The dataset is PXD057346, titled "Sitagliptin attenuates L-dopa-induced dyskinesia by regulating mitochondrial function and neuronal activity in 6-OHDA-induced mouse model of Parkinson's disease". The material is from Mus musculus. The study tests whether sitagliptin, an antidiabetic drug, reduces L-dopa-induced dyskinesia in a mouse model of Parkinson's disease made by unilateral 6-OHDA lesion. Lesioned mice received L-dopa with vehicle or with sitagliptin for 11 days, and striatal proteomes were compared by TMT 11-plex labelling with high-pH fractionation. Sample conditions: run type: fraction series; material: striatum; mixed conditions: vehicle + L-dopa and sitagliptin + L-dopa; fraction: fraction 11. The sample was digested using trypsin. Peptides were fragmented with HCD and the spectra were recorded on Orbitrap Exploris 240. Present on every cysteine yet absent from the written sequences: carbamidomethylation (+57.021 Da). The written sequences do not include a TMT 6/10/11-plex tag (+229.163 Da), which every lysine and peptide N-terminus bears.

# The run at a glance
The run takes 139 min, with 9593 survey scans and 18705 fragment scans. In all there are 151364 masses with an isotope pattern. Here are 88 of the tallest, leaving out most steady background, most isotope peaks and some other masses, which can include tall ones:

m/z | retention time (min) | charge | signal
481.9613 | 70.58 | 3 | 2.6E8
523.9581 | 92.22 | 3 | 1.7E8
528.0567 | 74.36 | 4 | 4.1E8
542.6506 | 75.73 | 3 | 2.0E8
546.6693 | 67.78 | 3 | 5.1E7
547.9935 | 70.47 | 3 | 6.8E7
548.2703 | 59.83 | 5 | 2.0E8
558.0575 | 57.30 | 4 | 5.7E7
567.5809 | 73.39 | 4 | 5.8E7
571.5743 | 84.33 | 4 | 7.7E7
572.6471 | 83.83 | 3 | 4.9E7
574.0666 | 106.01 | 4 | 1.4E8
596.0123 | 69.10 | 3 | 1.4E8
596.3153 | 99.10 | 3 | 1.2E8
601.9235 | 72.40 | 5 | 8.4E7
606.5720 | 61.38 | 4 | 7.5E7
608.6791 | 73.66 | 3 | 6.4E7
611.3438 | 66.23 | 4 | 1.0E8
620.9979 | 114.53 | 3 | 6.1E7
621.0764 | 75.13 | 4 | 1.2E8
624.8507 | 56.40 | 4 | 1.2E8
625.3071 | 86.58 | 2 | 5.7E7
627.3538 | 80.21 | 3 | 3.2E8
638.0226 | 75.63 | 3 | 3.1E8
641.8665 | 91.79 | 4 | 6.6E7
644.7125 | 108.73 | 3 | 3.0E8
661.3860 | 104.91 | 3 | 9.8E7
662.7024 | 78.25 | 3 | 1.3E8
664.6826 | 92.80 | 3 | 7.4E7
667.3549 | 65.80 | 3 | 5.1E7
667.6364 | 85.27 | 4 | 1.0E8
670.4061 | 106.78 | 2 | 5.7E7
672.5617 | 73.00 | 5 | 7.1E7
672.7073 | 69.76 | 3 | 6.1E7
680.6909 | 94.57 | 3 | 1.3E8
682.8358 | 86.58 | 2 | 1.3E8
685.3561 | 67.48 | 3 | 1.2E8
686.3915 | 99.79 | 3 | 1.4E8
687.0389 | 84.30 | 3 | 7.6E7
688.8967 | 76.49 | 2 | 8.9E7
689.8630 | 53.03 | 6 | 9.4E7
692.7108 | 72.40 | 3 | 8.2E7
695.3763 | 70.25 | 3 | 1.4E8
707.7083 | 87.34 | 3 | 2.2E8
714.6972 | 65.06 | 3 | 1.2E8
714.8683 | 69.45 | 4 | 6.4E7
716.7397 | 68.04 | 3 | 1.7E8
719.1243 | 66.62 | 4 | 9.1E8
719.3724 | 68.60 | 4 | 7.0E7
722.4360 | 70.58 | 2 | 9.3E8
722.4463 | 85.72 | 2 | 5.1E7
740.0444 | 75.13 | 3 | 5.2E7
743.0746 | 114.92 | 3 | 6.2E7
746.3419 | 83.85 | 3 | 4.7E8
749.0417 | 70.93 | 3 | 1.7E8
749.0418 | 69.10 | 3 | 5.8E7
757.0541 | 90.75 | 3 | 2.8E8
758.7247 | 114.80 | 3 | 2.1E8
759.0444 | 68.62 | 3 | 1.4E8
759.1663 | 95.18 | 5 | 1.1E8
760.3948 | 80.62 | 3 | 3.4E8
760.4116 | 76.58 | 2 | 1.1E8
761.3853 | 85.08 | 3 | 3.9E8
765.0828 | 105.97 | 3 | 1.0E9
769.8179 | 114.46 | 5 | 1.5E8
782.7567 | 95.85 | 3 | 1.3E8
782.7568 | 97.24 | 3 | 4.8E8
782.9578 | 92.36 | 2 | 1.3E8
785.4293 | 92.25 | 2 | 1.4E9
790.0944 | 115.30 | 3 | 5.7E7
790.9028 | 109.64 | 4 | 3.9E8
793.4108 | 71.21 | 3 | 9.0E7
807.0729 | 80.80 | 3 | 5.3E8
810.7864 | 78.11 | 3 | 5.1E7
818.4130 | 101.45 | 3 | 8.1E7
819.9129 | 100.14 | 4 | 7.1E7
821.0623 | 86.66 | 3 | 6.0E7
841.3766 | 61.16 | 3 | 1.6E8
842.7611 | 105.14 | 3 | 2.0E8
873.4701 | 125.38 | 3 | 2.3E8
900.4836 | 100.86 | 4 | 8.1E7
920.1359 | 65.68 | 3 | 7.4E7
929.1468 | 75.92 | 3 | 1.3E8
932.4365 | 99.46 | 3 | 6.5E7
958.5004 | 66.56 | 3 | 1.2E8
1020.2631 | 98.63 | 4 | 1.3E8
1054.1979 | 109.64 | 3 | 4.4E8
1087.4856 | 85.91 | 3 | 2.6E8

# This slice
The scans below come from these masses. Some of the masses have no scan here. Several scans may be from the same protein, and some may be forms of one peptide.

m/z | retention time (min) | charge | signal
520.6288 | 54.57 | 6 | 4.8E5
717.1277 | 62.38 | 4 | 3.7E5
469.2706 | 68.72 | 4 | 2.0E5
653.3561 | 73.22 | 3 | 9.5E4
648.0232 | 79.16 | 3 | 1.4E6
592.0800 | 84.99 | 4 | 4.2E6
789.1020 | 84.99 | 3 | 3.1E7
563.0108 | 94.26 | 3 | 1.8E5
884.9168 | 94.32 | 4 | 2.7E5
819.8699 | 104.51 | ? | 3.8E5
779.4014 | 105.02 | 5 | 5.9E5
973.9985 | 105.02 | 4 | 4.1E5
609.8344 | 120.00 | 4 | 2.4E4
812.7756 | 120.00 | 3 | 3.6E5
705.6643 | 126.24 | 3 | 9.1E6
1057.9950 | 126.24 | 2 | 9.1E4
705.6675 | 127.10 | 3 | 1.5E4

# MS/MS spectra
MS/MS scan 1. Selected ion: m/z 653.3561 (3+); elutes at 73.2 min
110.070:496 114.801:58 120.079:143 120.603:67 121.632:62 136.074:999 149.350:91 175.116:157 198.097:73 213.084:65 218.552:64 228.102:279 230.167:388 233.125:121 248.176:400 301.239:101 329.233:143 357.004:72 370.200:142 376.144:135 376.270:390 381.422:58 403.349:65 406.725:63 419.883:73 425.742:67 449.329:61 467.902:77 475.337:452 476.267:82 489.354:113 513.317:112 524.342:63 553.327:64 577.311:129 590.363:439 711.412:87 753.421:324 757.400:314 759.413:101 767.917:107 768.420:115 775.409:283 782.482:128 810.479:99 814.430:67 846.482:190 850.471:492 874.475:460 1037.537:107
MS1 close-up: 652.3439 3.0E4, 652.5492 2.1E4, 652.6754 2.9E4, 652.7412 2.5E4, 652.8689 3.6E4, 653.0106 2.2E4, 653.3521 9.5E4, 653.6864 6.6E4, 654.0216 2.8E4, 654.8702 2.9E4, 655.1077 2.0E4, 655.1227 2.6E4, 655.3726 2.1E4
Possible sequences:
* VM[Oxidation]TPTVYAPYDVK	almost certain
From: Neural cell adhesion molecule L1-like protein (Chl1, P70232)
Fragment annotation: 136.074 [Y immonium], 230.167 [whole tag], 301.239 [a(1)], 329.233 [b(1)], 376.144 [int PYD], 376.270 [y(1)], 425.742 [y(5)^2+], 475.337 [y(2)], 476.267 [b(2)], 513.317 [b(3)-CH4SO], 577.311 [b(3)], 590.363 [y(3)], 711.412 [b(5)-CH4SO], 753.421 [y(4)], 757.400 [b(5)-H2O], 775.409 [b(5)], 810.479 [b(6)-CH4SO], 846.482 [a(6)], 850.471 [y(5)], 874.475 [b(6)], 1037.537 [b(7)]

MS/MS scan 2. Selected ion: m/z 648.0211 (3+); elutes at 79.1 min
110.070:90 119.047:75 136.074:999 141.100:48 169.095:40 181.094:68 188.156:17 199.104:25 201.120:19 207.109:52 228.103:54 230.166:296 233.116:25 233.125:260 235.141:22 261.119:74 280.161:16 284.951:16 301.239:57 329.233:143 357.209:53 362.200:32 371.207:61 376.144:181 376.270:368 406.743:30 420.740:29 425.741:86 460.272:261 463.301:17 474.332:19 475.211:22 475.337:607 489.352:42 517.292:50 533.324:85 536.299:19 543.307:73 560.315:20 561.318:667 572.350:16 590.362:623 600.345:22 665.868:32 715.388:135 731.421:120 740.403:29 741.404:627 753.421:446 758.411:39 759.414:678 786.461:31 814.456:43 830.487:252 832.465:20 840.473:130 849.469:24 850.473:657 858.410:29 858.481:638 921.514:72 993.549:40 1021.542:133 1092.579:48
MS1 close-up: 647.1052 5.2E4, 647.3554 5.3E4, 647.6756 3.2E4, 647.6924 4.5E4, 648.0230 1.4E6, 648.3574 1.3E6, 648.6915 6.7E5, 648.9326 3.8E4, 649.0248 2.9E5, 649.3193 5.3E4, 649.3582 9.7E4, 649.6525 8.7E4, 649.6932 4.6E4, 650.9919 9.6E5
Compared with scan 1, the neutral mass is about 16.00 Da lighter. Shared peaks include that scan's b(1), y(1), y(2), y(3), y(4), y(5) and y(5)^2+. Moved by the same mass: that scan's b(2) to 460.272, b(3) to 561.318, b(5) to 759.414, b(6) to 858.481, b(7) to 1021.542.
Possible sequences:
* VMTPTVYAPYDVK	almost certain
From: Neural cell adhesion molecule L1-like protein (Chl1, P70232)
Fragment annotation: 136.074 [Y immonium], 141.100 [int AP-CO], 169.095 [int AP], 181.094 [int TP-H2O], 199.104 [int TP], 201.120 [int TV], 230.166 [whole tag], 233.125 [int PY-CO], 261.119 [int PY], 301.239 [a(1)], 329.233 [b(1)], 376.144 [int PYD], 376.270 [y(1)], 425.741 [y(5)^2+], 460.272 [b(2)], 475.211 [int PYDV], 475.337 [y(2)], 533.324 [a(3)], 543.307 [b(3)-H2O], 561.318 [b(3)], 572.350 [y(3)-H2O], 590.362 [y(3)], 731.421 [a(5)], 741.404 [b(5)-H2O], 753.421 [y(4)], 759.414 [b(5)], 830.487 [a(6)], 832.465 [y(5)-H2O], 840.473 [b(6)-H2O], 850.473 [y(5)], 858.481 [b(6)], 921.514 [y(6)], 993.549 [a(7)], 1021.542 [b(7)], 1092.579 [b(8)]

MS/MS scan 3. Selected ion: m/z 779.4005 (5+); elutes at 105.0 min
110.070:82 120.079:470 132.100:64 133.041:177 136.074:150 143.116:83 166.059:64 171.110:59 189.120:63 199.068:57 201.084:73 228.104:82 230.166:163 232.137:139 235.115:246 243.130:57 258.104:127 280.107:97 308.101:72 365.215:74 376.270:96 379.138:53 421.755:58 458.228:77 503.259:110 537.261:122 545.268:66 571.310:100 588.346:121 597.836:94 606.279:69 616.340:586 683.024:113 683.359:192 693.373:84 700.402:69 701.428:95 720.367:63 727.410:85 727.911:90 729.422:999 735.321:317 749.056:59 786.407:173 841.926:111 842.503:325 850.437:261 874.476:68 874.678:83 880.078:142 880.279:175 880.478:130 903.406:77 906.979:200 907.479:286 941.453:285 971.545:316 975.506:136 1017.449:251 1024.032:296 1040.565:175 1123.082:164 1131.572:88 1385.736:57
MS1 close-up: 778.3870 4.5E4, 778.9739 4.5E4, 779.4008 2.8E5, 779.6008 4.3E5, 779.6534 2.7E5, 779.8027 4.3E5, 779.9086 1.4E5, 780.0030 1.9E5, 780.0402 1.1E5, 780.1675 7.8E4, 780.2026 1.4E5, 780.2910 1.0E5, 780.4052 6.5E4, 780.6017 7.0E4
Possible sequences:
* GDTLLLECFAEGLPTPHIQWSKPGSELPEGR	almost certain
From: Neural cell adhesion molecule L1-like protein (Chl1, P70232)
Fragment annotation: 110.070 [H immonium], 120.079 [F immonium], 133.041 [C(cam) immonium], 143.116 [int GL-CO], 171.110 [int GL], 201.084 [int AE], 230.166 [whole tag], 232.137 [y(2)], 235.115 [int PH], 243.130 [int LE], 258.104 [int AEG], 280.107 [int CF-CO], 308.101 [int CF], 379.138 [int CFA], 458.228 [y(4)], 503.259 [b(3)], 571.310 [y(5)], 588.346 [a(4)], 616.340 [b(4)], 683.024 [y(16)^3+], 683.359 [y(16)^3+ M+1], 693.373 [y(11)^2+], 701.428 [a(5)], 729.422 [b(5)], 749.056 [y(18)^3+], 786.407 [y(12)^2+], 841.926 [y(13)-NH3^2+], 842.503 [b(6)], 850.437 [y(13)^2+], 906.979 [y(14)^2+], 907.479 [y(14)^2+ M+1], 941.453 [y(9)], 971.545 [b(7)], 975.506 [y(15)^2+], 1024.032 [y(16)^2+], 1123.082 [y(18)^2+], 1131.572 [b(8)], 1385.736 [y(11)]

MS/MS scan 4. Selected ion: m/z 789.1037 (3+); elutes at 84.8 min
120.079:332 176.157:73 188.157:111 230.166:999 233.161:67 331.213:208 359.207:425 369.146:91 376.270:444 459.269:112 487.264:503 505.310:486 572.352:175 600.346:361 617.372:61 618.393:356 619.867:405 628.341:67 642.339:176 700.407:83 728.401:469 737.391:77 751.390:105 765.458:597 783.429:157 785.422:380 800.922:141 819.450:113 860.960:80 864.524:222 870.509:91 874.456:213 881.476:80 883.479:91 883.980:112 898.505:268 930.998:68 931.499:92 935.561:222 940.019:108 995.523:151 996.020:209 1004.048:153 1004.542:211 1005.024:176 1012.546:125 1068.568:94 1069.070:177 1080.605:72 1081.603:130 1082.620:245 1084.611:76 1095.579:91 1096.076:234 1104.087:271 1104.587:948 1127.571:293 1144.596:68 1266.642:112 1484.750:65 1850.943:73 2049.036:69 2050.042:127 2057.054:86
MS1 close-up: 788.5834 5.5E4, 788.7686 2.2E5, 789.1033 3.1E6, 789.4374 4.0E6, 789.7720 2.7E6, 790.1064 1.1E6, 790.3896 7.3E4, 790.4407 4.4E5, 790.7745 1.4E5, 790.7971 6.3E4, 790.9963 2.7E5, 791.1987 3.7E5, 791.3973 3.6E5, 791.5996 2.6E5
Possible sequences:
* EQLQGLNDRFAVFIEK	almost certain
From: Alpha-internexin (Ina, P46660)
Fragment annotation: 120.079 [F immonium], 230.166 [whole tag], 331.213 [a(1)], 359.207 [b(1)], 376.270 [y(1)], 459.269 [a(2)], 487.264 [b(2)], 505.310 [y(2)], 572.352 [a(3)], 600.346 [b(3)], 618.393 [y(3)], 619.867 [y(8)^2+], 642.339 [b(9)^2+], 700.407 [a(4)], 728.401 [b(4)], 751.390 [b(11)^2+], 765.458 [y(4)], 783.429 [precursor-NH3^3+], 785.422 [b(5)], 800.922 [b(12)^2+], 819.450 [y(12)^2+], 864.524 [y(5)], 870.509 [a(6)], 874.456 [b(13)^2+], 881.476 [b(6)-NH3], 883.479 [y(13)^2+], 883.980 [y(13)^2+ M+1], 898.505 [b(6)], 930.998 [b(14)^2+], 931.499 [y(14)-NH3^2+], 935.561 [y(6)], 940.019 [y(14)^2+], 995.523 [b(15)^2+], 996.020 [b(15)^2+ M+1], 1004.048 [y(15)^2+], 1004.542 [y(15)^2+ M+1], 1012.546 [b(7)], 1082.620 [y(7)], 1127.571 [b(8)], 1266.642 [b(9)-NH3], 1484.750 [b(11)-NH3]

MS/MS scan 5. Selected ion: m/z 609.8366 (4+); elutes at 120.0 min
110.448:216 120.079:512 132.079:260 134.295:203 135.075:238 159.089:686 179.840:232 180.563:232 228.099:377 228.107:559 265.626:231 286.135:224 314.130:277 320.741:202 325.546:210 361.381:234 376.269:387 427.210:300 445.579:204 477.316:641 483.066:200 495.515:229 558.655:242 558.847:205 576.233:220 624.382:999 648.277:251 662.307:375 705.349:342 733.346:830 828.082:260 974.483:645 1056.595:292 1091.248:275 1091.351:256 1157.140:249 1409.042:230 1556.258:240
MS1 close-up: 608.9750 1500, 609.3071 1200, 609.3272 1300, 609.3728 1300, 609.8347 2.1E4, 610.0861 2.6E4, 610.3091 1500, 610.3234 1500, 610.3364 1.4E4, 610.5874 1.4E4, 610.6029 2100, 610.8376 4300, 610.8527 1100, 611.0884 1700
Possible sequences:
* DESTALQWPSELLIFTK	highly likely
From: G patch domain-containing protein 8 (Gpatch8, A2A6A1)
Fragment annotation: 120.079 [F immonium], 159.089 [W immonium], 314.130 [int PSE], 376.269 [y(1)], 427.210 [int PSEL], 477.316 [y(2)], 624.382 [y(3)], 662.307 [b(4)], 705.349 [a(5)], 733.346 [b(5)], 974.483 [b(7)]

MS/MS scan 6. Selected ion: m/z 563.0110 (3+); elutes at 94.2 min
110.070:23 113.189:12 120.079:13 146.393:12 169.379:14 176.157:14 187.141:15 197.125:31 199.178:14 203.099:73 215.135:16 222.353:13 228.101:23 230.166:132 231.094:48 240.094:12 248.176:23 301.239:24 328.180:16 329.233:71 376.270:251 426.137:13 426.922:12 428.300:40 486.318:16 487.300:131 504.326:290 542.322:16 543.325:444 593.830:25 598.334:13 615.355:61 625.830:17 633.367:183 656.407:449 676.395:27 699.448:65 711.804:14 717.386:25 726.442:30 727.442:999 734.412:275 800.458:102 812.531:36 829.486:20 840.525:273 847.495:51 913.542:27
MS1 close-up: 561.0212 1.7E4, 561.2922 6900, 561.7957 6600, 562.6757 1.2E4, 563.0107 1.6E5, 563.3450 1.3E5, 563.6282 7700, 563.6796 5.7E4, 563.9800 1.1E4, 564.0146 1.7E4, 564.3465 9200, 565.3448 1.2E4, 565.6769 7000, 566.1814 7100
Possible sequences:
* VVDLALLTEQK	almost certain
From: Protein FAM193A (Fam193a, Q8CGI1)
Fragment annotation: 187.141 [int LT-CO], 197.125 [int LT-H2O], 203.099 [int TE-CO], 215.135 [int LT], 230.166 [whole tag], 231.094 [int TE], 301.239 [a(1)], 328.180 [int VDL], 329.233 [b(1)], 376.270 [y(1)], 428.300 [b(2)], 486.318 [y(2)-H2O], 487.300 [y(2)-NH3], 504.326 [y(2)], 543.325 [b(3)], 615.355 [y(3)-H2O], 633.367 [y(3)], 656.407 [b(4)], 699.448 [a(5)], 717.386 [y(4)-NH3], 727.442 [b(5)], 734.412 [y(4)], 812.531 [a(6)], 829.486 [y(5)-H2O], 840.525 [b(6)], 847.495 [y(5)]

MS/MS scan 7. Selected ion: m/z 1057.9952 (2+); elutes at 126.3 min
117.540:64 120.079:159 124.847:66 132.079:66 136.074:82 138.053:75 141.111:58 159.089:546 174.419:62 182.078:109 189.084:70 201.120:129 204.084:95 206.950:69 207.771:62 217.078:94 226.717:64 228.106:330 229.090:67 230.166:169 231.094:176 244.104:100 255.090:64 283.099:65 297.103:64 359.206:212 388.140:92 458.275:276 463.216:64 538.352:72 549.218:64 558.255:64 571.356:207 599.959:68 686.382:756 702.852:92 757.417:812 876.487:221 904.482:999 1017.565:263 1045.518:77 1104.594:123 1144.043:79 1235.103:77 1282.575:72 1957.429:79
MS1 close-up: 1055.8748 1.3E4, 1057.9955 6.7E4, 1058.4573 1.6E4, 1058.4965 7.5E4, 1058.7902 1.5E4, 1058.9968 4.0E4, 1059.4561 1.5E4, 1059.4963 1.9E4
Possible sequences:
* EVIDAFISENGWVEDY	almost certain
From: E3 ubiquitin-protein ligase CHIP (Stub1, Q9WUD1)
Fragment annotation: 120.079 [F immonium], 136.074 [Y immonium], 159.089 [W immonium], 182.078 [y(1)], 189.084 [int SE-CO], 201.120 [int IS], 217.078 [int SE], 230.166 [whole tag], 244.104 [int GW], 297.103 [y(2)], 359.206 [b(1)], 388.140 [int SENG], 458.275 [b(2)], 571.356 [b(3)], 686.382 [b(4)], 757.417 [b(5)], 876.487 [a(6)], 904.482 [b(6)], 1017.565 [b(7)], 1104.594 [b(8)]

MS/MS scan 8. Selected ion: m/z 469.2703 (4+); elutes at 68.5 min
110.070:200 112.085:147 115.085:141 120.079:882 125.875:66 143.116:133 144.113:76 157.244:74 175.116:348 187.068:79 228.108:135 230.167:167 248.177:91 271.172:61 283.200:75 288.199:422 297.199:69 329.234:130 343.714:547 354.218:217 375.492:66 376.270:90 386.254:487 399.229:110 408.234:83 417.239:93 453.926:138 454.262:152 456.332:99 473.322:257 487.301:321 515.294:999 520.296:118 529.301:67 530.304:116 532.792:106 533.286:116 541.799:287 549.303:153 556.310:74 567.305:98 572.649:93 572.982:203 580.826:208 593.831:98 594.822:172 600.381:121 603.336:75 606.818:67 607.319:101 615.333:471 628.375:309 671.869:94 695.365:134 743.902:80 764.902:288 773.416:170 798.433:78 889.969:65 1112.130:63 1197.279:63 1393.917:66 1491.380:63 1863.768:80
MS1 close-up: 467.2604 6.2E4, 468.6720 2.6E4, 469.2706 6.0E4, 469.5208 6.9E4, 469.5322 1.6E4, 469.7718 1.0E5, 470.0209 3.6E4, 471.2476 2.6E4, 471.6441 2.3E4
Possible sequences:
* VGELFQRELRELR	almost certain
From: Alpha-internexin (Ina, P46660)
Fragment annotation: 112.085 [R-NH3 immonium], 120.079 [F immonium], 175.116 [y(1)], 187.068 [int GE], 230.167 [whole tag], 271.172 [y(2)-NH3], 288.199 [y(2)], 329.234 [b(1)], 343.714 [y(5)^2+], 386.254 [b(2)], 399.229 [y(3)-H2O], 408.234 [y(6)^2+], 417.239 [y(3)], 453.926 [y(10)^3+], 454.262 [y(10)^3+ M+1], 487.301 [a(3)], 515.294 [b(3)], 530.304 [b(7)^2+], 541.799 [y(8)-NH3^2+], 556.310 [y(4)-NH3], 594.822 [b(8)^2+], 600.381 [a(4)], 615.333 [y(9)-NH3^2+], 628.375 [b(4)], 671.869 [y(10)-NH3^2+], 764.902 [y(12)-NH3^2+], 773.416 [y(12)^2+], 798.433 [y(6)-NH3]

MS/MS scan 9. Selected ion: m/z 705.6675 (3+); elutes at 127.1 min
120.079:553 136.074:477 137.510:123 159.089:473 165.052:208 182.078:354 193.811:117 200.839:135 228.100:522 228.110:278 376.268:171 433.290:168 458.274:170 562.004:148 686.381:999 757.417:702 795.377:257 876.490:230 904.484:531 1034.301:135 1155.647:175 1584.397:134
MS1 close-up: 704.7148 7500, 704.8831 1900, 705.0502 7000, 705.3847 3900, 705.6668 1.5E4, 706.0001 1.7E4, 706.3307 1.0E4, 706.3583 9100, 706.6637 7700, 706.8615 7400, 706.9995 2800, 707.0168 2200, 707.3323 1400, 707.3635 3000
Same neutral mass as scan 7, in a different charge state. Shared peaks include that scan's b(2), b(4), b(5), b(6) and y(1).
Possible sequences:
* EVIDAFISENGWVEDY	highly likely
From: E3 ubiquitin-protein ligase CHIP (Stub1, Q9WUD1)
Fragment annotation: 120.079 [F immonium], 136.074 [Y immonium], 159.089 [W immonium], 182.078 [y(1)], 458.274 [b(2)], 686.381 [b(4)], 757.417 [b(5)], 876.490 [a(6)], 904.484 [b(6)]

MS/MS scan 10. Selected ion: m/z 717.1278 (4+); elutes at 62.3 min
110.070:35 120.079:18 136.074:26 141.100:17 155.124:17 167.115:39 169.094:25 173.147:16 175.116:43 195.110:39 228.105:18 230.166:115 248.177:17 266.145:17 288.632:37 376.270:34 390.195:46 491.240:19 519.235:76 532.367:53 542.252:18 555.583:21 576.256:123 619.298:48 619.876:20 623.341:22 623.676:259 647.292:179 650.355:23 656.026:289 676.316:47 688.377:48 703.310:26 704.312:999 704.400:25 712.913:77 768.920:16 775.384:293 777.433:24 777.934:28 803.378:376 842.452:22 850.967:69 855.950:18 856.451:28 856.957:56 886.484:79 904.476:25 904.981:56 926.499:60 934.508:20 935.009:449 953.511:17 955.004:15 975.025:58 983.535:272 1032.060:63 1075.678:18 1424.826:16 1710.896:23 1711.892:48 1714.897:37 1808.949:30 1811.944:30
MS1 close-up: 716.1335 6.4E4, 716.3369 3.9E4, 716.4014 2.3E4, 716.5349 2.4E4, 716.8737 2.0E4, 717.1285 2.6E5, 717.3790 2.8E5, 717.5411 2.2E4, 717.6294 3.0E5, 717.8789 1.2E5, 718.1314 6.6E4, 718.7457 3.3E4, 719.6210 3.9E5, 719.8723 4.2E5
Possible sequences:
* CEGAGVPPPAFEWYKGEKR	almost certain
From: Neuronal growth regulator 1 (Negr1, Q80Z24)
Fragment annotation: 120.079 [F immonium], 136.074 [Y immonium], 141.100 [int PA-CO], 167.115 [int PP-CO], 169.094 [int PA], 175.116 [y(1)], 195.110 [int PP], 230.166 [whole tag], 266.145 [int PPA], 390.195 [b(1)], 491.240 [a(2)], 519.235 [b(2)], 532.367 [y(2)], 542.252 [int PPAFE], 576.256 [b(3)], 619.298 [a(4)], 619.876 [y(6)^2+], 623.676 [y(11)^3+], 647.292 [b(4)], 656.026 [y(12)^3+], 676.316 [a(5)], 688.377 [y(13)^3+], 704.312 [b(5)], 704.400 [y(7)-NH3^2+], 712.913 [y(7)^2+], 768.920 [y(8)-NH3^2+], 775.384 [a(6)], 777.433 [y(8)^2+], 777.934 [y(8)^2+ M+1], 803.378 [b(6)], 842.452 [y(9)-NH3^2+], 850.967 [y(9)^2+], 886.484 [y(10)^2+], 926.499 [y(11)-NH3^2+], 935.009 [y(11)^2+], 975.025 [y(12)-NH3^2+], 983.535 [y(12)^2+], 1032.060 [y(13)^2+], 1075.678 [y(5)], 1424.826 [y(7)]

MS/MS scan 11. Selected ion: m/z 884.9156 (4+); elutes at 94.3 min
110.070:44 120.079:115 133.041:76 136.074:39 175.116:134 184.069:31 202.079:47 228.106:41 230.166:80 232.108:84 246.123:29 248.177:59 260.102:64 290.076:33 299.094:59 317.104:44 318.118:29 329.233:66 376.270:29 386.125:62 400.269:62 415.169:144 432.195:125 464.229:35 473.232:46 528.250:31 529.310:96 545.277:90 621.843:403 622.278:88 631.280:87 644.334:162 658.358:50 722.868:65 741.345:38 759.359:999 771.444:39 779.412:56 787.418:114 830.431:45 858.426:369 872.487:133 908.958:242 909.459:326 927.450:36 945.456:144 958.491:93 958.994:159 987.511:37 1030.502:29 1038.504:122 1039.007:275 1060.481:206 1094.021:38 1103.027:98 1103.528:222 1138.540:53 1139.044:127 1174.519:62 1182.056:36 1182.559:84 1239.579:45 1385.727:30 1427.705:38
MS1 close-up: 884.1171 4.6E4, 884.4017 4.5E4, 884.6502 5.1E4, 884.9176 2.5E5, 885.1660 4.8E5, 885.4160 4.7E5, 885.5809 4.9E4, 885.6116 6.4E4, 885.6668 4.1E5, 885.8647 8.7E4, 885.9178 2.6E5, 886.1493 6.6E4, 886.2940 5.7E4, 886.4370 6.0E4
Possible sequences:
* VAEDDVSDNSAECVVCLSDVRDTLILPCR	almost certain
From: E3 ubiquitin ligase Rnf157 (Rnf157, Q3TEL6)
Fragment annotation: 133.041 [C(cam) immonium], 175.116 [y(1)], 184.069 [int NS-H2O], 202.079 [int NS], 230.166 [whole tag], 232.108 [int CV-CO], 260.102 [int CV], 290.076 [int EC], 299.094 [int SDN-H2O], 317.104 [int SDN], 318.118 [y(2)-NH3], 329.233 [b(1)], 400.269 [b(2)], 415.169 [y(3)-NH3], 432.195 [y(3)], 528.250 [y(4)-NH3], 529.310 [b(3)], 545.277 [y(4)], 621.843 [y(10)^2+], 644.334 [b(4)], 658.358 [y(5)], 722.868 [y(12)^2+], 741.345 [b(5)-H2O], 759.359 [b(5)], 771.444 [y(6)], 779.412 [y(13)^2+], 830.431 [a(6)], 858.426 [b(6)], 872.487 [y(7)], 908.958 [y(15)^2+], 909.459 [y(15)^2+ M+1], 927.450 [b(7)-H2O], 945.456 [b(7)], 958.491 [y(16)^2+], 958.994 [y(16)^2+ M+1], 987.511 [y(8)], 1038.504 [y(17)^2+], 1039.007 [y(17)^2+ M+1], 1060.481 [b(8)], 1094.021 [y(18)-H2O^2+], 1103.027 [y(18)^2+], 1103.528 [y(18)^2+ M+1], 1138.540 [y(19)^2+], 1139.044 [y(19)^2+ M+1], 1174.519 [b(9)], 1182.056 [y(20)^2+], 1182.559 [y(20)^2+ M+1], 1427.705 [y(12)-NH3]

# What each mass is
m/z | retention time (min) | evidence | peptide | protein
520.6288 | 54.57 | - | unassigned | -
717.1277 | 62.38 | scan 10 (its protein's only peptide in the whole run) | CEGAGVPPPAFEWYKGEKR | Negr1 (rests on one peptide)
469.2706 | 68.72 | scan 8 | VGELFQRELRELR | Ina
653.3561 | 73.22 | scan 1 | VM[Oxidation]TPTVYAPYDVK | Chl1
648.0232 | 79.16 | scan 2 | VMTPTVYAPYDVK | Chl1
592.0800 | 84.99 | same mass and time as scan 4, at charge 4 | EQLQGLNDRFAVFIEK | Ina
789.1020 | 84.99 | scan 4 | EQLQGLNDRFAVFIEK | Ina
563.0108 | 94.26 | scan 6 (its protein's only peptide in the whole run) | VVDLALLTEQK | Fam193a (rests on one peptide)
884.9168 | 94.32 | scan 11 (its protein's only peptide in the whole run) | VAEDDVSDNSAECVVCLSDVRDTLILPCR | Rnf157 (rests on one peptide)
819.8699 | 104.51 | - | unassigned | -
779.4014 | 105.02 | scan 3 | GDTLLLECFAEGLPTPHIQWSKPGSELPEGR | Chl1
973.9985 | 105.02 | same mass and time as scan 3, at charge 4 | GDTLLLECFAEGLPTPHIQWSKPGSELPEGR | Chl1
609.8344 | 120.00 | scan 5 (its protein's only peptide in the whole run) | DESTALQWPSELLIFTK | Gpatch8 (rests on one peptide)
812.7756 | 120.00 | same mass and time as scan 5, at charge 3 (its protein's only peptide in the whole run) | DESTALQWPSELLIFTK | Gpatch8 (rests on one peptide)
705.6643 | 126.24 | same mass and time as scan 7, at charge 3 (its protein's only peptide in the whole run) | EVIDAFISENGWVEDY | Stub1 (rests on one peptide)
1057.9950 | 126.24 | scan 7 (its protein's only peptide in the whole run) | EVIDAFISENGWVEDY | Stub1 (rests on one peptide)
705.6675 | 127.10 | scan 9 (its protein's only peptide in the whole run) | EVIDAFISENGWVEDY | Stub1 (rests on one peptide)

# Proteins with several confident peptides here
- Scans 1, 2 and 3: 2 peptides of Neural cell adhesion molecule L1-like protein (Chl1, P70232). These scans cover residues 255-285 and 772-784 of its 1209 residues.
- Scans 4 and 8: 2 peptides of Alpha-internexin (Ina, P46660). These scans cover residues 96-111 and 139-151 of its 501 residues.